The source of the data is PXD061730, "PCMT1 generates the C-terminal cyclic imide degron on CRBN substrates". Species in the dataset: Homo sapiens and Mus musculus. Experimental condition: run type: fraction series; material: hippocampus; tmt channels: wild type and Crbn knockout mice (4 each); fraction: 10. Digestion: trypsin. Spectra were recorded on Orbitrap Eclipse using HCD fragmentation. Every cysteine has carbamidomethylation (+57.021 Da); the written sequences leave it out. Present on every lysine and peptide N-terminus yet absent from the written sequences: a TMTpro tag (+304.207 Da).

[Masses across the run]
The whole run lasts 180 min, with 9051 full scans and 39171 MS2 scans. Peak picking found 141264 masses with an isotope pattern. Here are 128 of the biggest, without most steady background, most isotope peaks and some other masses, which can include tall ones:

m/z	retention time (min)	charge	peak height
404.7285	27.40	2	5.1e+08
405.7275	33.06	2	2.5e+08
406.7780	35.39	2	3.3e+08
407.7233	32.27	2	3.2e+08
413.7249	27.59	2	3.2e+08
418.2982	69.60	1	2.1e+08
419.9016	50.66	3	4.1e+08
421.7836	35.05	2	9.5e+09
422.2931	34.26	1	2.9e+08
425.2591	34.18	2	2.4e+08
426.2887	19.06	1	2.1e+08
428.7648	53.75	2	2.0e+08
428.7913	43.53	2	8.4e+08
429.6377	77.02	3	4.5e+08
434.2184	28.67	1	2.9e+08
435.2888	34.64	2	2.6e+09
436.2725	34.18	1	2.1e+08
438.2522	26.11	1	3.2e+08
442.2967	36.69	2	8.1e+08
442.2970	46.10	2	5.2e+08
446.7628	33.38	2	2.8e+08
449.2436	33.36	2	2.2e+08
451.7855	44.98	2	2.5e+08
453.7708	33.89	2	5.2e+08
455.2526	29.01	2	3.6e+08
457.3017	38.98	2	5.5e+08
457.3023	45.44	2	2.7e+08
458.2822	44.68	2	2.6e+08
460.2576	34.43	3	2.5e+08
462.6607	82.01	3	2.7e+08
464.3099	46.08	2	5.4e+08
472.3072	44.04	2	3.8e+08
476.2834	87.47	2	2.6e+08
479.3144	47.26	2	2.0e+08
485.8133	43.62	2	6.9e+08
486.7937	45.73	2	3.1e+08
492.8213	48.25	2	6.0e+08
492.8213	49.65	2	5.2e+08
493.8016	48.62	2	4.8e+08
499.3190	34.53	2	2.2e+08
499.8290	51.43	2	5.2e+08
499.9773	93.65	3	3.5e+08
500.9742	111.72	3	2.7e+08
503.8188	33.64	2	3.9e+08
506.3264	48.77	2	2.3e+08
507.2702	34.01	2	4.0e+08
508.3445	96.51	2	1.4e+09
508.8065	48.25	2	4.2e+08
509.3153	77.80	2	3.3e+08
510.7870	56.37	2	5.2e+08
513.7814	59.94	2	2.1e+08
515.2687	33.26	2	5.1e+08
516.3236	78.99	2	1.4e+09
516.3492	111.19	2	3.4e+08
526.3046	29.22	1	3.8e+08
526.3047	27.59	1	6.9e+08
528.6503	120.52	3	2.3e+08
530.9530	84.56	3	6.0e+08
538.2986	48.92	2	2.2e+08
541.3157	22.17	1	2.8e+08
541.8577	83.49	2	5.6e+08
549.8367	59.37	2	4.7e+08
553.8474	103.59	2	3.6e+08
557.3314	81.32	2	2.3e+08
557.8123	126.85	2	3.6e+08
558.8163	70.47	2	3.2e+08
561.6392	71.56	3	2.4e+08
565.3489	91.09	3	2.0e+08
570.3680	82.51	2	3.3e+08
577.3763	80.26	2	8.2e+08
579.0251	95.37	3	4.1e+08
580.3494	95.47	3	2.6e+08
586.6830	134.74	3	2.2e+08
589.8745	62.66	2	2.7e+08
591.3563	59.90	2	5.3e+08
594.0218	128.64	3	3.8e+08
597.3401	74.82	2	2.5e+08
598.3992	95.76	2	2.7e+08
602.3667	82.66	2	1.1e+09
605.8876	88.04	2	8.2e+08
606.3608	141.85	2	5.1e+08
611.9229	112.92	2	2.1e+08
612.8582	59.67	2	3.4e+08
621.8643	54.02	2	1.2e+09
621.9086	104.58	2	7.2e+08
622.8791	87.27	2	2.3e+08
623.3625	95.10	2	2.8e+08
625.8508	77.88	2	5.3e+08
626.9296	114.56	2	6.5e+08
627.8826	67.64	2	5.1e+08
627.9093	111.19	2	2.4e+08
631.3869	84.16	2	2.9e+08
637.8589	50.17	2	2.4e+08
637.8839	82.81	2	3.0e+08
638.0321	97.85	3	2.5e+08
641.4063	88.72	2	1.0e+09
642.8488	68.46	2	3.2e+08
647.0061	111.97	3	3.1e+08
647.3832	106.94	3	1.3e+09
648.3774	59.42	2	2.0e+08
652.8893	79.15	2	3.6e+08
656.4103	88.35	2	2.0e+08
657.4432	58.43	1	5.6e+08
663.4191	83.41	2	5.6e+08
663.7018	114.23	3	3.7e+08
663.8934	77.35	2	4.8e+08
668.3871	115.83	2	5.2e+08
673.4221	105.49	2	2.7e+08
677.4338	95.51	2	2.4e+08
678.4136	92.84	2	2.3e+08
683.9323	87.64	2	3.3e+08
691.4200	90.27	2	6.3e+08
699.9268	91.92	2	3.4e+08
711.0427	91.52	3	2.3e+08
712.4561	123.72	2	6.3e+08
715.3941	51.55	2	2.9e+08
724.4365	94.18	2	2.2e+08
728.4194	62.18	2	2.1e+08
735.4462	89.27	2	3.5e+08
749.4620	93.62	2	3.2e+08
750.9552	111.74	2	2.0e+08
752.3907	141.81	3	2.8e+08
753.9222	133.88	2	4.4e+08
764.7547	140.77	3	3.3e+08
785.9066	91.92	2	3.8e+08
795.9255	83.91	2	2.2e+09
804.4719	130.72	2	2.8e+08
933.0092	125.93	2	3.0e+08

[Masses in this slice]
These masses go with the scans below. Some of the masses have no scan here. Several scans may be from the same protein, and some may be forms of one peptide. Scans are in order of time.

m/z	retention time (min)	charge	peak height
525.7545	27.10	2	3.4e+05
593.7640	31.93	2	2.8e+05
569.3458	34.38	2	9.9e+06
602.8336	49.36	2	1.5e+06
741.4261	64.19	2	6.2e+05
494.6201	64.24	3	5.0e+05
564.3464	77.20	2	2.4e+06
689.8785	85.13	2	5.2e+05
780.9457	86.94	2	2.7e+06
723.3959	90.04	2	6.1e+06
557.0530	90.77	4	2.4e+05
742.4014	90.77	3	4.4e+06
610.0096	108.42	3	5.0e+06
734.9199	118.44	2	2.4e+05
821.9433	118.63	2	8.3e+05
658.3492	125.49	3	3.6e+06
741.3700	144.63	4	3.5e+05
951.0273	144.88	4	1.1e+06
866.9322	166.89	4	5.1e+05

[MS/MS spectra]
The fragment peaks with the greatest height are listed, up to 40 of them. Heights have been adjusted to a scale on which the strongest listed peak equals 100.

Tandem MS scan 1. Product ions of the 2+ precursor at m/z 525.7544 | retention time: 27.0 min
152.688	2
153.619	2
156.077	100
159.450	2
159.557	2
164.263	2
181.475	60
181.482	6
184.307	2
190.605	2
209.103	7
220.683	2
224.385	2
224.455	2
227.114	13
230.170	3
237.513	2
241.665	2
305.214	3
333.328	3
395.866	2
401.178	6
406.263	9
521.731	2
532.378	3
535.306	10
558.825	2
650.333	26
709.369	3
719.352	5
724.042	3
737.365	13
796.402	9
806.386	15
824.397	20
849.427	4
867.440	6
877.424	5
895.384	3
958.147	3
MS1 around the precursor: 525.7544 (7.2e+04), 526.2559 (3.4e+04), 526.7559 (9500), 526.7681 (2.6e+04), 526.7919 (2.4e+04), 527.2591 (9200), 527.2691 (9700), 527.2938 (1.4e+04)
Peak identities: {"156.077": "y1", "227.114": "y2", "401.178": "y4", "406.263": "b1", "535.306": "b2", "650.333": "b3", "737.365": "b4", "824.397": "b5", "209.103": "y2-H2O", "719.352": "b4-H2O", "806.386": "b5-H2O", "877.424": "b6-H2O", "709.369": "a4", "796.402": "a5", "305.214": "intact tag"}
Rank 1: TEDSSAH
Reliability: almost certain, 99%

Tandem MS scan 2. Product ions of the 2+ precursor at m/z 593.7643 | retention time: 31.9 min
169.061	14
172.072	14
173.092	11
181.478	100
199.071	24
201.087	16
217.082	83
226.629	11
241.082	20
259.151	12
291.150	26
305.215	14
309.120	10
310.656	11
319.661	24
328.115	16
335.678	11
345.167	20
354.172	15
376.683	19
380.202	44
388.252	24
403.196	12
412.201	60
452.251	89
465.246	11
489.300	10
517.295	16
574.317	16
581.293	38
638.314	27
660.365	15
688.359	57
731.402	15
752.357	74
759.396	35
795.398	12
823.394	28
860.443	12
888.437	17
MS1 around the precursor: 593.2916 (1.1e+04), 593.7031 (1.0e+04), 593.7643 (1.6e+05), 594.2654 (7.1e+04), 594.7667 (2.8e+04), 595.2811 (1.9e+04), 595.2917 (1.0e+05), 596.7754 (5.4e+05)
Peak identities: {"452.251": "b1", "581.293": "b2", "638.314": "b3", "752.357": "b4", "823.394": "b5", "217.082": "y2-H2O", "517.295": "b2-CH4SO", "574.317": "b3-CH4SO", "688.359": "b4-CH4SO", "759.396": "b5-CH4SO", "888.437": "b6-CH4SO", "795.398": "a5", "305.215": "intact tag"}
Rank 1: M[Oxidation]EGNAEES
Reliability: almost certain, 99%

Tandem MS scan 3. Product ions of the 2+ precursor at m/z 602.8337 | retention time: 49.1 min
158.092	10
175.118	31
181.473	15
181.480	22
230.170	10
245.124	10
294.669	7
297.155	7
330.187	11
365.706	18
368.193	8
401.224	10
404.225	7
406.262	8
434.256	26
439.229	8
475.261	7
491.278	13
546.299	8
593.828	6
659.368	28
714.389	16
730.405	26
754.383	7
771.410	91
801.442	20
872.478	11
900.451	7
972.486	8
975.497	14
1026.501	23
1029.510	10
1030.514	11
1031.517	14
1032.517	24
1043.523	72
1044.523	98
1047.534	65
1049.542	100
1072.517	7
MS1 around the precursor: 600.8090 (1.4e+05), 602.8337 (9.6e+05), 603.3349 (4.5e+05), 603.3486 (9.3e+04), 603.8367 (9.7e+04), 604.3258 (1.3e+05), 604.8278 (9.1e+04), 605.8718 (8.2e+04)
Peak identities: {"175.118": "y1", "404.225": "y4", "475.261": "y5", "546.299": "y6", "714.389": "y8", "771.410": "y9", "434.256": "b1", "491.278": "b2", "659.368": "b4", "730.405": "b5", "801.442": "b6", "872.478": "b7", "158.092": "y1-NH3", "245.124": "y2-NH3", "754.383": "y9-NH3", "406.262": "a1", "593.828": "p-H2O^2", "297.155": "int(GPAA)"}
Rank 1: EGPAAAAASR
Reliability: almost certain, 99%

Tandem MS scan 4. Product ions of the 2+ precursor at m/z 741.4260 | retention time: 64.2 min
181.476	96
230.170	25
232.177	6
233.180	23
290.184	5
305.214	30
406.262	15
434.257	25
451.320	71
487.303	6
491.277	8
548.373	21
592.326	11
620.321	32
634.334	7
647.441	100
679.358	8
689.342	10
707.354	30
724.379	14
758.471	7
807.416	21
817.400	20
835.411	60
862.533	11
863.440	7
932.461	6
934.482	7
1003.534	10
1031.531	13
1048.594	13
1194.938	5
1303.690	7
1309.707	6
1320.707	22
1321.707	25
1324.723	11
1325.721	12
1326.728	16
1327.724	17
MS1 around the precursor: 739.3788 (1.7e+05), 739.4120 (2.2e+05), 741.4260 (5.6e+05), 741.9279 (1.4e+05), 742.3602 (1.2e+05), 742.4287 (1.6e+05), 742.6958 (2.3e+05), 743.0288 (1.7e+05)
Peak identities: {"451.320": "y1", "647.441": "y3", "862.533": "y5", "1048.594": "y7", "434.257": "b1", "491.277": "b2", "620.321": "b3", "707.354": "b4", "835.411": "b5", "932.461": "b6", "1031.531": "b7", "758.471": "y4-NH3", "689.342": "b4-H2O", "817.400": "b5-H2O", "406.262": "a1", "592.326": "a3", "679.358": "a4", "807.416": "a5", "1003.534": "a7", "305.214": "intact tag"}
Rank 1: EGESQPVK
Reliability: almost certain, 99%

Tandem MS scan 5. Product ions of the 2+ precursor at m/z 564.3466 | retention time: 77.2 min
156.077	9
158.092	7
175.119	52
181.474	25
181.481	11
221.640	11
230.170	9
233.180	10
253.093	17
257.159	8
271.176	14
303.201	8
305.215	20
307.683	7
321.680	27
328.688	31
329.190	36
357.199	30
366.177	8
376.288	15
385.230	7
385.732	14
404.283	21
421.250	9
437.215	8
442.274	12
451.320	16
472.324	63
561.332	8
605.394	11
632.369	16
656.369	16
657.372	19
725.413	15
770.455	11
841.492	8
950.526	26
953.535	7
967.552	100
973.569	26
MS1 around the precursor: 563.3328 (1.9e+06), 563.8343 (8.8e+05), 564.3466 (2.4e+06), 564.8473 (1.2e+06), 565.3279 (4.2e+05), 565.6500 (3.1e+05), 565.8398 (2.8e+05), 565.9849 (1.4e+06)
Peak identities: {"175.119": "y1", "472.324": "y4", "404.283": "b1", "656.369": "b3", "385.230": "b4^2", "158.092": "y1-NH3", "271.176": "y2-NH3", "376.288": "a1", "366.177": "int(HDL)", "437.215": "int(HDLA)", "305.215": "intact tag"}
Rank 1: VHDLALR
Reliability: highly likely, 95%

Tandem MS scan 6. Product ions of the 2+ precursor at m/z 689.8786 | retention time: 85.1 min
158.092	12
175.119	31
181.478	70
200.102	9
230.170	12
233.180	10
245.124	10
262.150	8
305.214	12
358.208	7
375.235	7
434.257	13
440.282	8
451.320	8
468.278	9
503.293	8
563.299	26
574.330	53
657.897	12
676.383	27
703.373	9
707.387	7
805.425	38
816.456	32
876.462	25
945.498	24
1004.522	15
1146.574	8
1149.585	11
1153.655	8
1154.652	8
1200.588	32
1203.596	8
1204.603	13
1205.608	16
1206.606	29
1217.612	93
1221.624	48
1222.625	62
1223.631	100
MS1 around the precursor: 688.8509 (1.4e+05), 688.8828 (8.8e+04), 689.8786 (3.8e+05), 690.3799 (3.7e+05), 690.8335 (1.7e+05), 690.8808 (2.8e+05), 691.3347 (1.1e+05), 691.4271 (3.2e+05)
Peak identities: {"175.119": "y1", "262.150": "y2", "375.235": "y3", "503.293": "y4", "574.330": "y5", "703.373": "y6", "816.456": "y7", "945.498": "y8", "434.257": "b1", "563.299": "b2", "676.383": "b3", "805.425": "b4", "876.462": "b5", "1004.522": "b6", "158.092": "y1-NH3", "245.124": "y2-NH3", "358.208": "y3-NH3", "305.214": "intact tag"}
Rank 1: EELEAQLSR
Reliability: almost certain, 99%

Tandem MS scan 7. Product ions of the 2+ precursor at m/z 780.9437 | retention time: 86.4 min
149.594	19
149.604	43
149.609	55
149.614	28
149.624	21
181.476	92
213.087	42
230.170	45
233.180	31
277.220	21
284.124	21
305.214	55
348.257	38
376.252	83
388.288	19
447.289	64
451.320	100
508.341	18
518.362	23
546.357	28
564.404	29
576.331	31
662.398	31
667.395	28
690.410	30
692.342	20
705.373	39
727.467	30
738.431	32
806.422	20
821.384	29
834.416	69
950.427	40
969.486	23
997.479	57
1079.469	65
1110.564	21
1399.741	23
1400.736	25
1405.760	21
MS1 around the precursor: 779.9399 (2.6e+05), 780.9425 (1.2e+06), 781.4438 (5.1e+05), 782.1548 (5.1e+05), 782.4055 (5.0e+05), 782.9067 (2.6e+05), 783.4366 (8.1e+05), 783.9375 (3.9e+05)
Peak identities: {"451.320": "y1", "564.404": "y2", "727.467": "y3", "376.252": "b1", "447.289": "b2", "576.331": "b3", "705.373": "b4", "834.416": "b5", "997.479": "b6", "1110.564": "b7", "348.257": "a1", "806.422": "a5", "969.486": "a6", "305.214": "intact tag"}
Rank 1: AAQ[Deamidated]EEYIK
Reliability: almost certain, 99%

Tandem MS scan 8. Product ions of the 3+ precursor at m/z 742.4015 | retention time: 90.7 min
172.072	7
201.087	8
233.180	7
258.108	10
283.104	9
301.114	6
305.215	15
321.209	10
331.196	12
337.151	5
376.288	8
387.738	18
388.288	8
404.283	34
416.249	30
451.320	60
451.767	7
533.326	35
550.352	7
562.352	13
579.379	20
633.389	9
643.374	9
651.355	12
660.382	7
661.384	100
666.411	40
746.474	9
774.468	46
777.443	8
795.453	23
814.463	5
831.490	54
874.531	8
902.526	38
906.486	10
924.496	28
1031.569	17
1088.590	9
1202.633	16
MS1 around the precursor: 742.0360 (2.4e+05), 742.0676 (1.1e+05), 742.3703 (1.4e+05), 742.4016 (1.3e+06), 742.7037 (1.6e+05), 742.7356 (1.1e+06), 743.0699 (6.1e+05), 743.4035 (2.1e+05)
Peak identities: {"451.320": "y1", "579.379": "y2", "666.411": "y3", "795.453": "y4", "924.496": "y5", "404.283": "b1", "533.326": "b2", "661.384": "b3", "774.468": "b4", "831.490": "b5", "902.526": "b6", "1031.569": "b7", "1088.590": "b8", "1202.633": "b9", "562.352": "y2-NH3", "777.443": "y4-H2O", "906.486": "y5-H2O", "643.374": "b3-H2O", "814.463": "b5-NH3", "376.288": "a1", "633.389": "a3", "746.474": "a4", "874.531": "a6", "172.072": "int(GN)", "201.087": "int(AE)", "258.108": "int(EQ)", "283.104": "int(EGN-H2O)", "301.114": "int(EGN)", "305.215": "intact tag"}
Rank 1: VEQLGAEGNVEESQK
Reliability: almost certain, 99%

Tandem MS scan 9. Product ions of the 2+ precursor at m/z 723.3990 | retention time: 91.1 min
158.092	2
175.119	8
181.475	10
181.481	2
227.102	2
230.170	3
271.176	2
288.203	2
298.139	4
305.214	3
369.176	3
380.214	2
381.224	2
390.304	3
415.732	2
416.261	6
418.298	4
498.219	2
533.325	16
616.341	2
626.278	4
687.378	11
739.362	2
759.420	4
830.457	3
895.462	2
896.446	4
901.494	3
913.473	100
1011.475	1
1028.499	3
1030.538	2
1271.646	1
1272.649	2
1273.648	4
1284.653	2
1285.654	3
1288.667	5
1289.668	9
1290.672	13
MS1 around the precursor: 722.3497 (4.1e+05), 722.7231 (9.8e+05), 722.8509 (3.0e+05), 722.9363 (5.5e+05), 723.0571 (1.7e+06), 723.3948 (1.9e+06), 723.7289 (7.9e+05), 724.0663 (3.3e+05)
Peak identities: {"175.119": "y1", "288.203": "y2", "416.261": "y3", "616.341": "y5", "687.378": "y6", "913.473": "y8", "1028.499": "y9", "418.298": "b1", "533.325": "b2", "759.420": "b4", "830.457": "b5", "901.494": "b6", "1030.538": "b7", "158.092": "y1-NH3", "271.176": "y2-NH3", "895.462": "y8-H2O", "896.446": "y8-NH3", "1011.475": "y9-NH3", "390.304": "a1", "227.102": "int(PE)", "298.139": "int(PEA)", "369.176": "int(PEAA)", "498.219": "int(PEAAE)", "626.278": "int(PEAAEQ)", "305.214": "intact tag"}
Rank 1: LDPEAAEQIR
Reliability: almost certain, 99%

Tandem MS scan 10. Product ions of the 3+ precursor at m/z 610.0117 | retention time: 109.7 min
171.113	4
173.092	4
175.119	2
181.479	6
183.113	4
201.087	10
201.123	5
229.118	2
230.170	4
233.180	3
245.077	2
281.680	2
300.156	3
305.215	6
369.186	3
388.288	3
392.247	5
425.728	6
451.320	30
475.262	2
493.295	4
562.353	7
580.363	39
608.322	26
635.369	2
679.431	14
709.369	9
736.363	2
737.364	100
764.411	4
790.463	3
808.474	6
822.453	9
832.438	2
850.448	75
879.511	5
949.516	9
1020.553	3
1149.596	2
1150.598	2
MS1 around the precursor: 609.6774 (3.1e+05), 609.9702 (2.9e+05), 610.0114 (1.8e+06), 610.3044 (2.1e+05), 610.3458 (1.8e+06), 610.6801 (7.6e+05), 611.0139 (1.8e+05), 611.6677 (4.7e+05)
Peak identities: {"451.320": "y1", "580.363": "y2", "679.431": "y3", "808.474": "y4", "879.511": "y5", "392.247": "b1", "493.295": "b2", "608.322": "b3", "737.364": "b4", "850.448": "b5", "949.516": "b6", "1020.553": "b7", "1149.596": "b8", "562.353": "y2-H2O", "281.680": "y2-H2O^2", "790.463": "y4-H2O", "832.438": "b5-H2O", "709.369": "a4", "822.453": "a5", "171.113": "int(VA)", "173.092": "int(AE-CO)", "201.087": "int(AE)", "201.123": "int(EV-CO)", "229.118": "int(EV)", "245.077": "int(DE)", "300.156": "int(VAE)", "305.215": "intact tag", "1150.598": "b8 13C"}
Rank 1: STDELVAEVEK
Reliability: almost certain, 99%

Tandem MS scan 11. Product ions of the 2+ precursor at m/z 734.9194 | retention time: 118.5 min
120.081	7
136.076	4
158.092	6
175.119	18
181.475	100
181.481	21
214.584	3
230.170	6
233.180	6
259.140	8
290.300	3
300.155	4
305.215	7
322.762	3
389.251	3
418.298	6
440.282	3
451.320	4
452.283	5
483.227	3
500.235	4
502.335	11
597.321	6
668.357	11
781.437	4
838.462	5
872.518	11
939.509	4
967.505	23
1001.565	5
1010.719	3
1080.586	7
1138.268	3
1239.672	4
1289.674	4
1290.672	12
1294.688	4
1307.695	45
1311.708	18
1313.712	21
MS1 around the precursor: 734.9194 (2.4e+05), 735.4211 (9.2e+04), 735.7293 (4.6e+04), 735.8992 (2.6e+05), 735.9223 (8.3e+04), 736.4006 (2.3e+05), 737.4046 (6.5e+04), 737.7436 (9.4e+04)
Peak identities: {"175.119": "y1", "389.251": "y3", "502.335": "y4", "872.518": "y8", "1001.565": "y9", "597.321": "b2", "668.357": "b3", "781.437": "b4", "838.462": "b5", "967.505": "b6", "1080.586": "b7", "158.092": "y1-NH3", "259.140": "y2-NH3", "440.282": "a1", "939.509": "a6", "300.155": "int(LGE)", "136.076": "imm(Y)", "305.215": "intact tag"}
Rank 1: YEALGEIITR
Reliability: almost certain, 99%

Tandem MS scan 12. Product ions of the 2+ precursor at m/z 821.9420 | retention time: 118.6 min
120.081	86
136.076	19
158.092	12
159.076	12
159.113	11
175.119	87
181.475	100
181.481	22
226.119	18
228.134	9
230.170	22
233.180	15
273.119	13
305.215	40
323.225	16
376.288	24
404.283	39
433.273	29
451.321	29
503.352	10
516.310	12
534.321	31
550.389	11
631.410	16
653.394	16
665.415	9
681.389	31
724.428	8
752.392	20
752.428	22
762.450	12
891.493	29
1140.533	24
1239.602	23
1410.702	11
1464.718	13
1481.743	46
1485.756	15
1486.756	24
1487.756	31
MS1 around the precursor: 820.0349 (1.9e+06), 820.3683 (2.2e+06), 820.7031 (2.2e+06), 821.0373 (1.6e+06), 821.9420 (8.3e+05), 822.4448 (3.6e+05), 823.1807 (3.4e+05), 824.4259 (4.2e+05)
Peak identities: {"175.119": "y1", "752.392": "y6", "1140.533": "y10", "1239.602": "y11", "404.283": "b1", "503.352": "b2", "631.410": "b4", "762.450": "b5", "891.493": "b6", "158.092": "y1-NH3", "273.119": "y2-NH3", "376.288": "a1", "228.134": "int(VGA)", "136.076": "imm(Y)", "305.215": "intact tag"}
Rank 1: VVGAMQ[Deamidated]LYSVDR
Reliability: almost certain, 99%

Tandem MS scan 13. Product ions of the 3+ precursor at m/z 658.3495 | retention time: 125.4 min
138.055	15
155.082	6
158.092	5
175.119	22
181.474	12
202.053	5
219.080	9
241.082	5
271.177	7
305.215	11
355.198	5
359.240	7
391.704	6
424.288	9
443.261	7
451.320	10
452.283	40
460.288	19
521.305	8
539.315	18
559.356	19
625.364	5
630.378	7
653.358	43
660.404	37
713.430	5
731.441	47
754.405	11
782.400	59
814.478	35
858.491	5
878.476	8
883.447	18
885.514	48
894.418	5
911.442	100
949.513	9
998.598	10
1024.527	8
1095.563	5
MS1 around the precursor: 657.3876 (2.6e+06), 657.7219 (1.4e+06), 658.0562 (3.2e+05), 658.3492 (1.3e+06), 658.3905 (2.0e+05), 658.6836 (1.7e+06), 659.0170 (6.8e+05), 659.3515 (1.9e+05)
Peak identities: {"175.119": "y1", "359.240": "y3", "460.288": "y4", "559.356": "y5", "660.404": "y6", "731.441": "y7", "878.476": "y8", "949.513": "y9", "452.283": "b1", "539.315": "b2", "653.358": "b3", "782.400": "b4", "911.442": "b5", "1024.527": "b6", "1095.563": "b7", "158.092": "y1-NH3", "271.177": "y2-NH3", "443.261": "y4-NH3", "713.430": "y7-H2O", "814.478": "y8-CH4SO", "885.514": "y9-CH4SO", "998.598": "y10-CH4SO", "521.305": "b2-H2O", "894.418": "b5-NH3", "424.288": "a1", "625.364": "a3", "754.405": "a4", "883.447": "a5", "219.080": "int(AM[Oxidation])", "305.215": "intact tag"}
Rank 1: FSNEEIAM[Oxidation]ATVTALR
Reliability: almost certain, 99%

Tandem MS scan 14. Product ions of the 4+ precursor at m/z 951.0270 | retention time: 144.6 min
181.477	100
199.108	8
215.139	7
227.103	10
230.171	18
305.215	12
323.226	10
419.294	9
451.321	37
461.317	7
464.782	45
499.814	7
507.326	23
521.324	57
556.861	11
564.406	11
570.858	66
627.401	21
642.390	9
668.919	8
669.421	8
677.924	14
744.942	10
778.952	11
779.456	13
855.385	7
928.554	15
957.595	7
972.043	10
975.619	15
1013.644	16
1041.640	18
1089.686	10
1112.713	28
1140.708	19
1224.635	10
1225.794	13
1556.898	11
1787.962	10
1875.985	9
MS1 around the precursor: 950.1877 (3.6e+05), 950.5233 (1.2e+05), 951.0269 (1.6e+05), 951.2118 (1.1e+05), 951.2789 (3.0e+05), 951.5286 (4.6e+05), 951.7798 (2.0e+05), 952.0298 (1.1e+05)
Peak identities: {"451.321": "y1", "564.406": "y2", "975.619": "y6", "744.942": "y10^2", "972.043": "y14^2", "461.317": "b1", "928.554": "b6", "464.782": "b6^2", "1041.640": "b7", "521.324": "b7^2", "1140.708": "b8", "570.858": "b8^2", "627.401": "b9^2", "677.924": "b10^2", "1556.898": "b12", "778.952": "b12^2", "642.390": "b3-NH3", "668.919": "b10-H2O^2", "1013.644": "a7", "1112.713": "a8", "199.108": "int(PT)", "215.139": "int(TL)", "227.103": "int(PE)", "305.215": "intact tag", "669.421": "b10-H2O^2 13C", "779.456": "b12^2 13C"}
Rank 1: RPTPATLVLTSDQSSPEIDEDRIPNSLLK
Reliability: highly likely, 90%

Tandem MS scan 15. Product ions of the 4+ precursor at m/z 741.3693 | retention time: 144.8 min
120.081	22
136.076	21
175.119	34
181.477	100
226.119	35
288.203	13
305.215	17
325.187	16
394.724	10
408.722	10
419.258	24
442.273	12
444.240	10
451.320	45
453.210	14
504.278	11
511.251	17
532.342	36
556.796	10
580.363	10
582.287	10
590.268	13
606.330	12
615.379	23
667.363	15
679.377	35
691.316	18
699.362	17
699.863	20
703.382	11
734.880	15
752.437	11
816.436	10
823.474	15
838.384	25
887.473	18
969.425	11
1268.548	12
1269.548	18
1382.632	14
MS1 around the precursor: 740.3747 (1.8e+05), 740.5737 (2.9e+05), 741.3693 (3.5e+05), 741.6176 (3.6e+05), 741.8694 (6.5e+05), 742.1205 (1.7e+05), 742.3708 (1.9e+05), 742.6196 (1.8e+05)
Peak identities: {"175.119": "y1", "453.210": "y3", "590.268": "y4", "691.316": "y5", "838.384": "y6", "969.425": "y7", "1268.548": "y10", "419.258": "b1", "532.342": "b2", "679.377": "b3", "816.436": "b4", "408.722": "b4^2", "887.473": "b5", "444.240": "b5^2", "556.796": "b7^2", "606.330": "b8^2", "699.362": "b10^2", "734.880": "b11^2", "615.379": "b3-CH4SO", "752.437": "b4-CH4SO", "823.474": "b5-CH4SO", "226.119": "int(PQ)", "325.187": "int(PQV)", "511.251": "int(PQVAD)", "582.287": "int(PQVADA)", "120.081": "imm(F)", "136.076": "imm(Y)", "305.215": "intact tag", "699.863": "b10^2 13C", "1269.548": "y10 13C"}
Rank 1: NLM[Oxidation]HAPQVADAILGNQMFTHYDR
Reliability: almost certain, 99%

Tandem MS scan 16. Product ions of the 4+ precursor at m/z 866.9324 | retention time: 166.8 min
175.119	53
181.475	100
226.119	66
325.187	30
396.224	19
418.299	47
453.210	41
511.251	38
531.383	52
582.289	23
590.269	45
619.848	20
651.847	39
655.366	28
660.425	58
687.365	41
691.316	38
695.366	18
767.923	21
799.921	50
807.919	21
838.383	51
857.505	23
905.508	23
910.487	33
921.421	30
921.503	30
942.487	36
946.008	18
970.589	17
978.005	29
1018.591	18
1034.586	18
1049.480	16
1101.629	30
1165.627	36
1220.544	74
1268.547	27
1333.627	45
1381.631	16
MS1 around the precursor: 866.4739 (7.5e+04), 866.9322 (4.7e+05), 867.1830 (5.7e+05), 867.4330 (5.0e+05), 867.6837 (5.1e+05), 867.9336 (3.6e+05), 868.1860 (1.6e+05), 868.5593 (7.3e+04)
Relative to scan 15, this peptide measures about 502.25 Da heavier. Shared peaks include scan 15's y1, y3, y4, y5 and y6. Shifted by that mass: that scan's b1 to 921.503 (b5 here), b2 to 1034.586 (b6 here).
Peak identities: {"175.119": "y1", "453.210": "y3", "590.269": "y4", "691.316": "y5", "838.383": "y6", "418.299": "b1", "531.383": "b2", "660.425": "b3", "921.503": "b5", "1034.586": "b6", "1165.627": "b7", "651.847": "b8^2", "687.365": "b9^2", "799.921": "b11^2", "942.487": "b14^2", "978.005": "b15^2", "921.421": "y7-CH4SO", "1049.480": "y8-CH4SO", "1220.544": "y10-CH4SO", "1333.627": "y11-CH4SO", "857.505": "b5-CH4SO", "970.589": "b6-CH4SO", "1101.629": "b7-CH4SO", "226.119": "int(PQ)", "325.187": "int(PQV)", "396.224": "int(APQV)", "511.251": "int(PQVAD)", "582.289": "int(PQVADA)"}
Rank 1: LLEM[Oxidation]NLMHAPQVADAILGNQM[Oxidation]FTHYDR
Reliability: more likely than not, 70%
Also possible: LLEMNLM[Oxidation]HAPQVADAILGNQM[Oxidation]FTHYDR [less likely, 25%]
Localization is not certain.

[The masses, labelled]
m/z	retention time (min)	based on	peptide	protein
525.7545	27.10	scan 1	TEDSSAH	Ppp1r1a
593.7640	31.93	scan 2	M[Oxidation]EGNAEES	Cltc
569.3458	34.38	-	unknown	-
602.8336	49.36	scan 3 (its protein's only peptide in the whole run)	EGPAAAAASR	Eid2 (rests on one peptide)
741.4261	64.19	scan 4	EGESQPVK	Cltc
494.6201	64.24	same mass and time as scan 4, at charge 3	EGESQPVK	Cltc
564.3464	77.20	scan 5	VHDLALR	Luc7l2
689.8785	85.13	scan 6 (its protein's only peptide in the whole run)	EELEAQLSR	Ydjc (rests on one peptide)
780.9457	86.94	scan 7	AAQ[Deamidated]EEYIK	Aldoa
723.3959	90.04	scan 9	LDPEAAEQIR	Ppp1r1a
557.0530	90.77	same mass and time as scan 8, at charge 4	VEQLGAEGNVEESQK	Luc7l2
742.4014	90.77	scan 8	VEQLGAEGNVEESQK	Luc7l2
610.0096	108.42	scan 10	STDELVAEVEK	Cltc (or a close relative)
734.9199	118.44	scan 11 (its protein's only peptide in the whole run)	YEALGEIITR	Arb2a (rests on one peptide)
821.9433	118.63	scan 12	VVGAMQ[Deamidated]LYSVDR	Cltc (or a close relative)
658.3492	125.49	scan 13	FSNEEIAM[Oxidation]ATVTALR	Aldoa
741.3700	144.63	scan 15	NLM[Oxidation]HAPQVADAILGNQMFTHYDR	Cltc
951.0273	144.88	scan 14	RPTPATLVLTSDQSSPEIDEDRIPNSLLK	Ppp1r1a
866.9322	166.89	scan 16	LLEM[Oxidation]NLMHAPQVADAILGNQM[Oxidation]FTHYDR (site uncertain)	Cltc

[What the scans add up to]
- Scans 1, 9 and 14: 3 peptides of Protein phosphatase 1 regulatory subunit 1A (Ppp1r1a, Q9ERT9). These scans cover residues 21-30, 33-61 and 153-159 of its 171 residues.
- Scans 2, 4, 10, 12, 15 and 16: 6 peptides of Clathrin heavy chain 1 (Cltc, Q68FD5). These scans cover residues 133-140, 177-188, 206-213, 584-610 and 841-851 of its 1675 residues. 2 of the peptides could also come from a close relative.
- Scans 5 and 8: 2 peptides of Putative RNA-binding protein Luc7-like 2 (Luc7l2, Q7TNC4). These scans cover residues 62-68 and 140-154 of its 392 residues.
- Scans 7 and 13: 2 peptides of Fructose-bisphosphate aldolase A (Aldoa, P05064). These scans cover residues 244-258 and 323-330 of its 364 residues.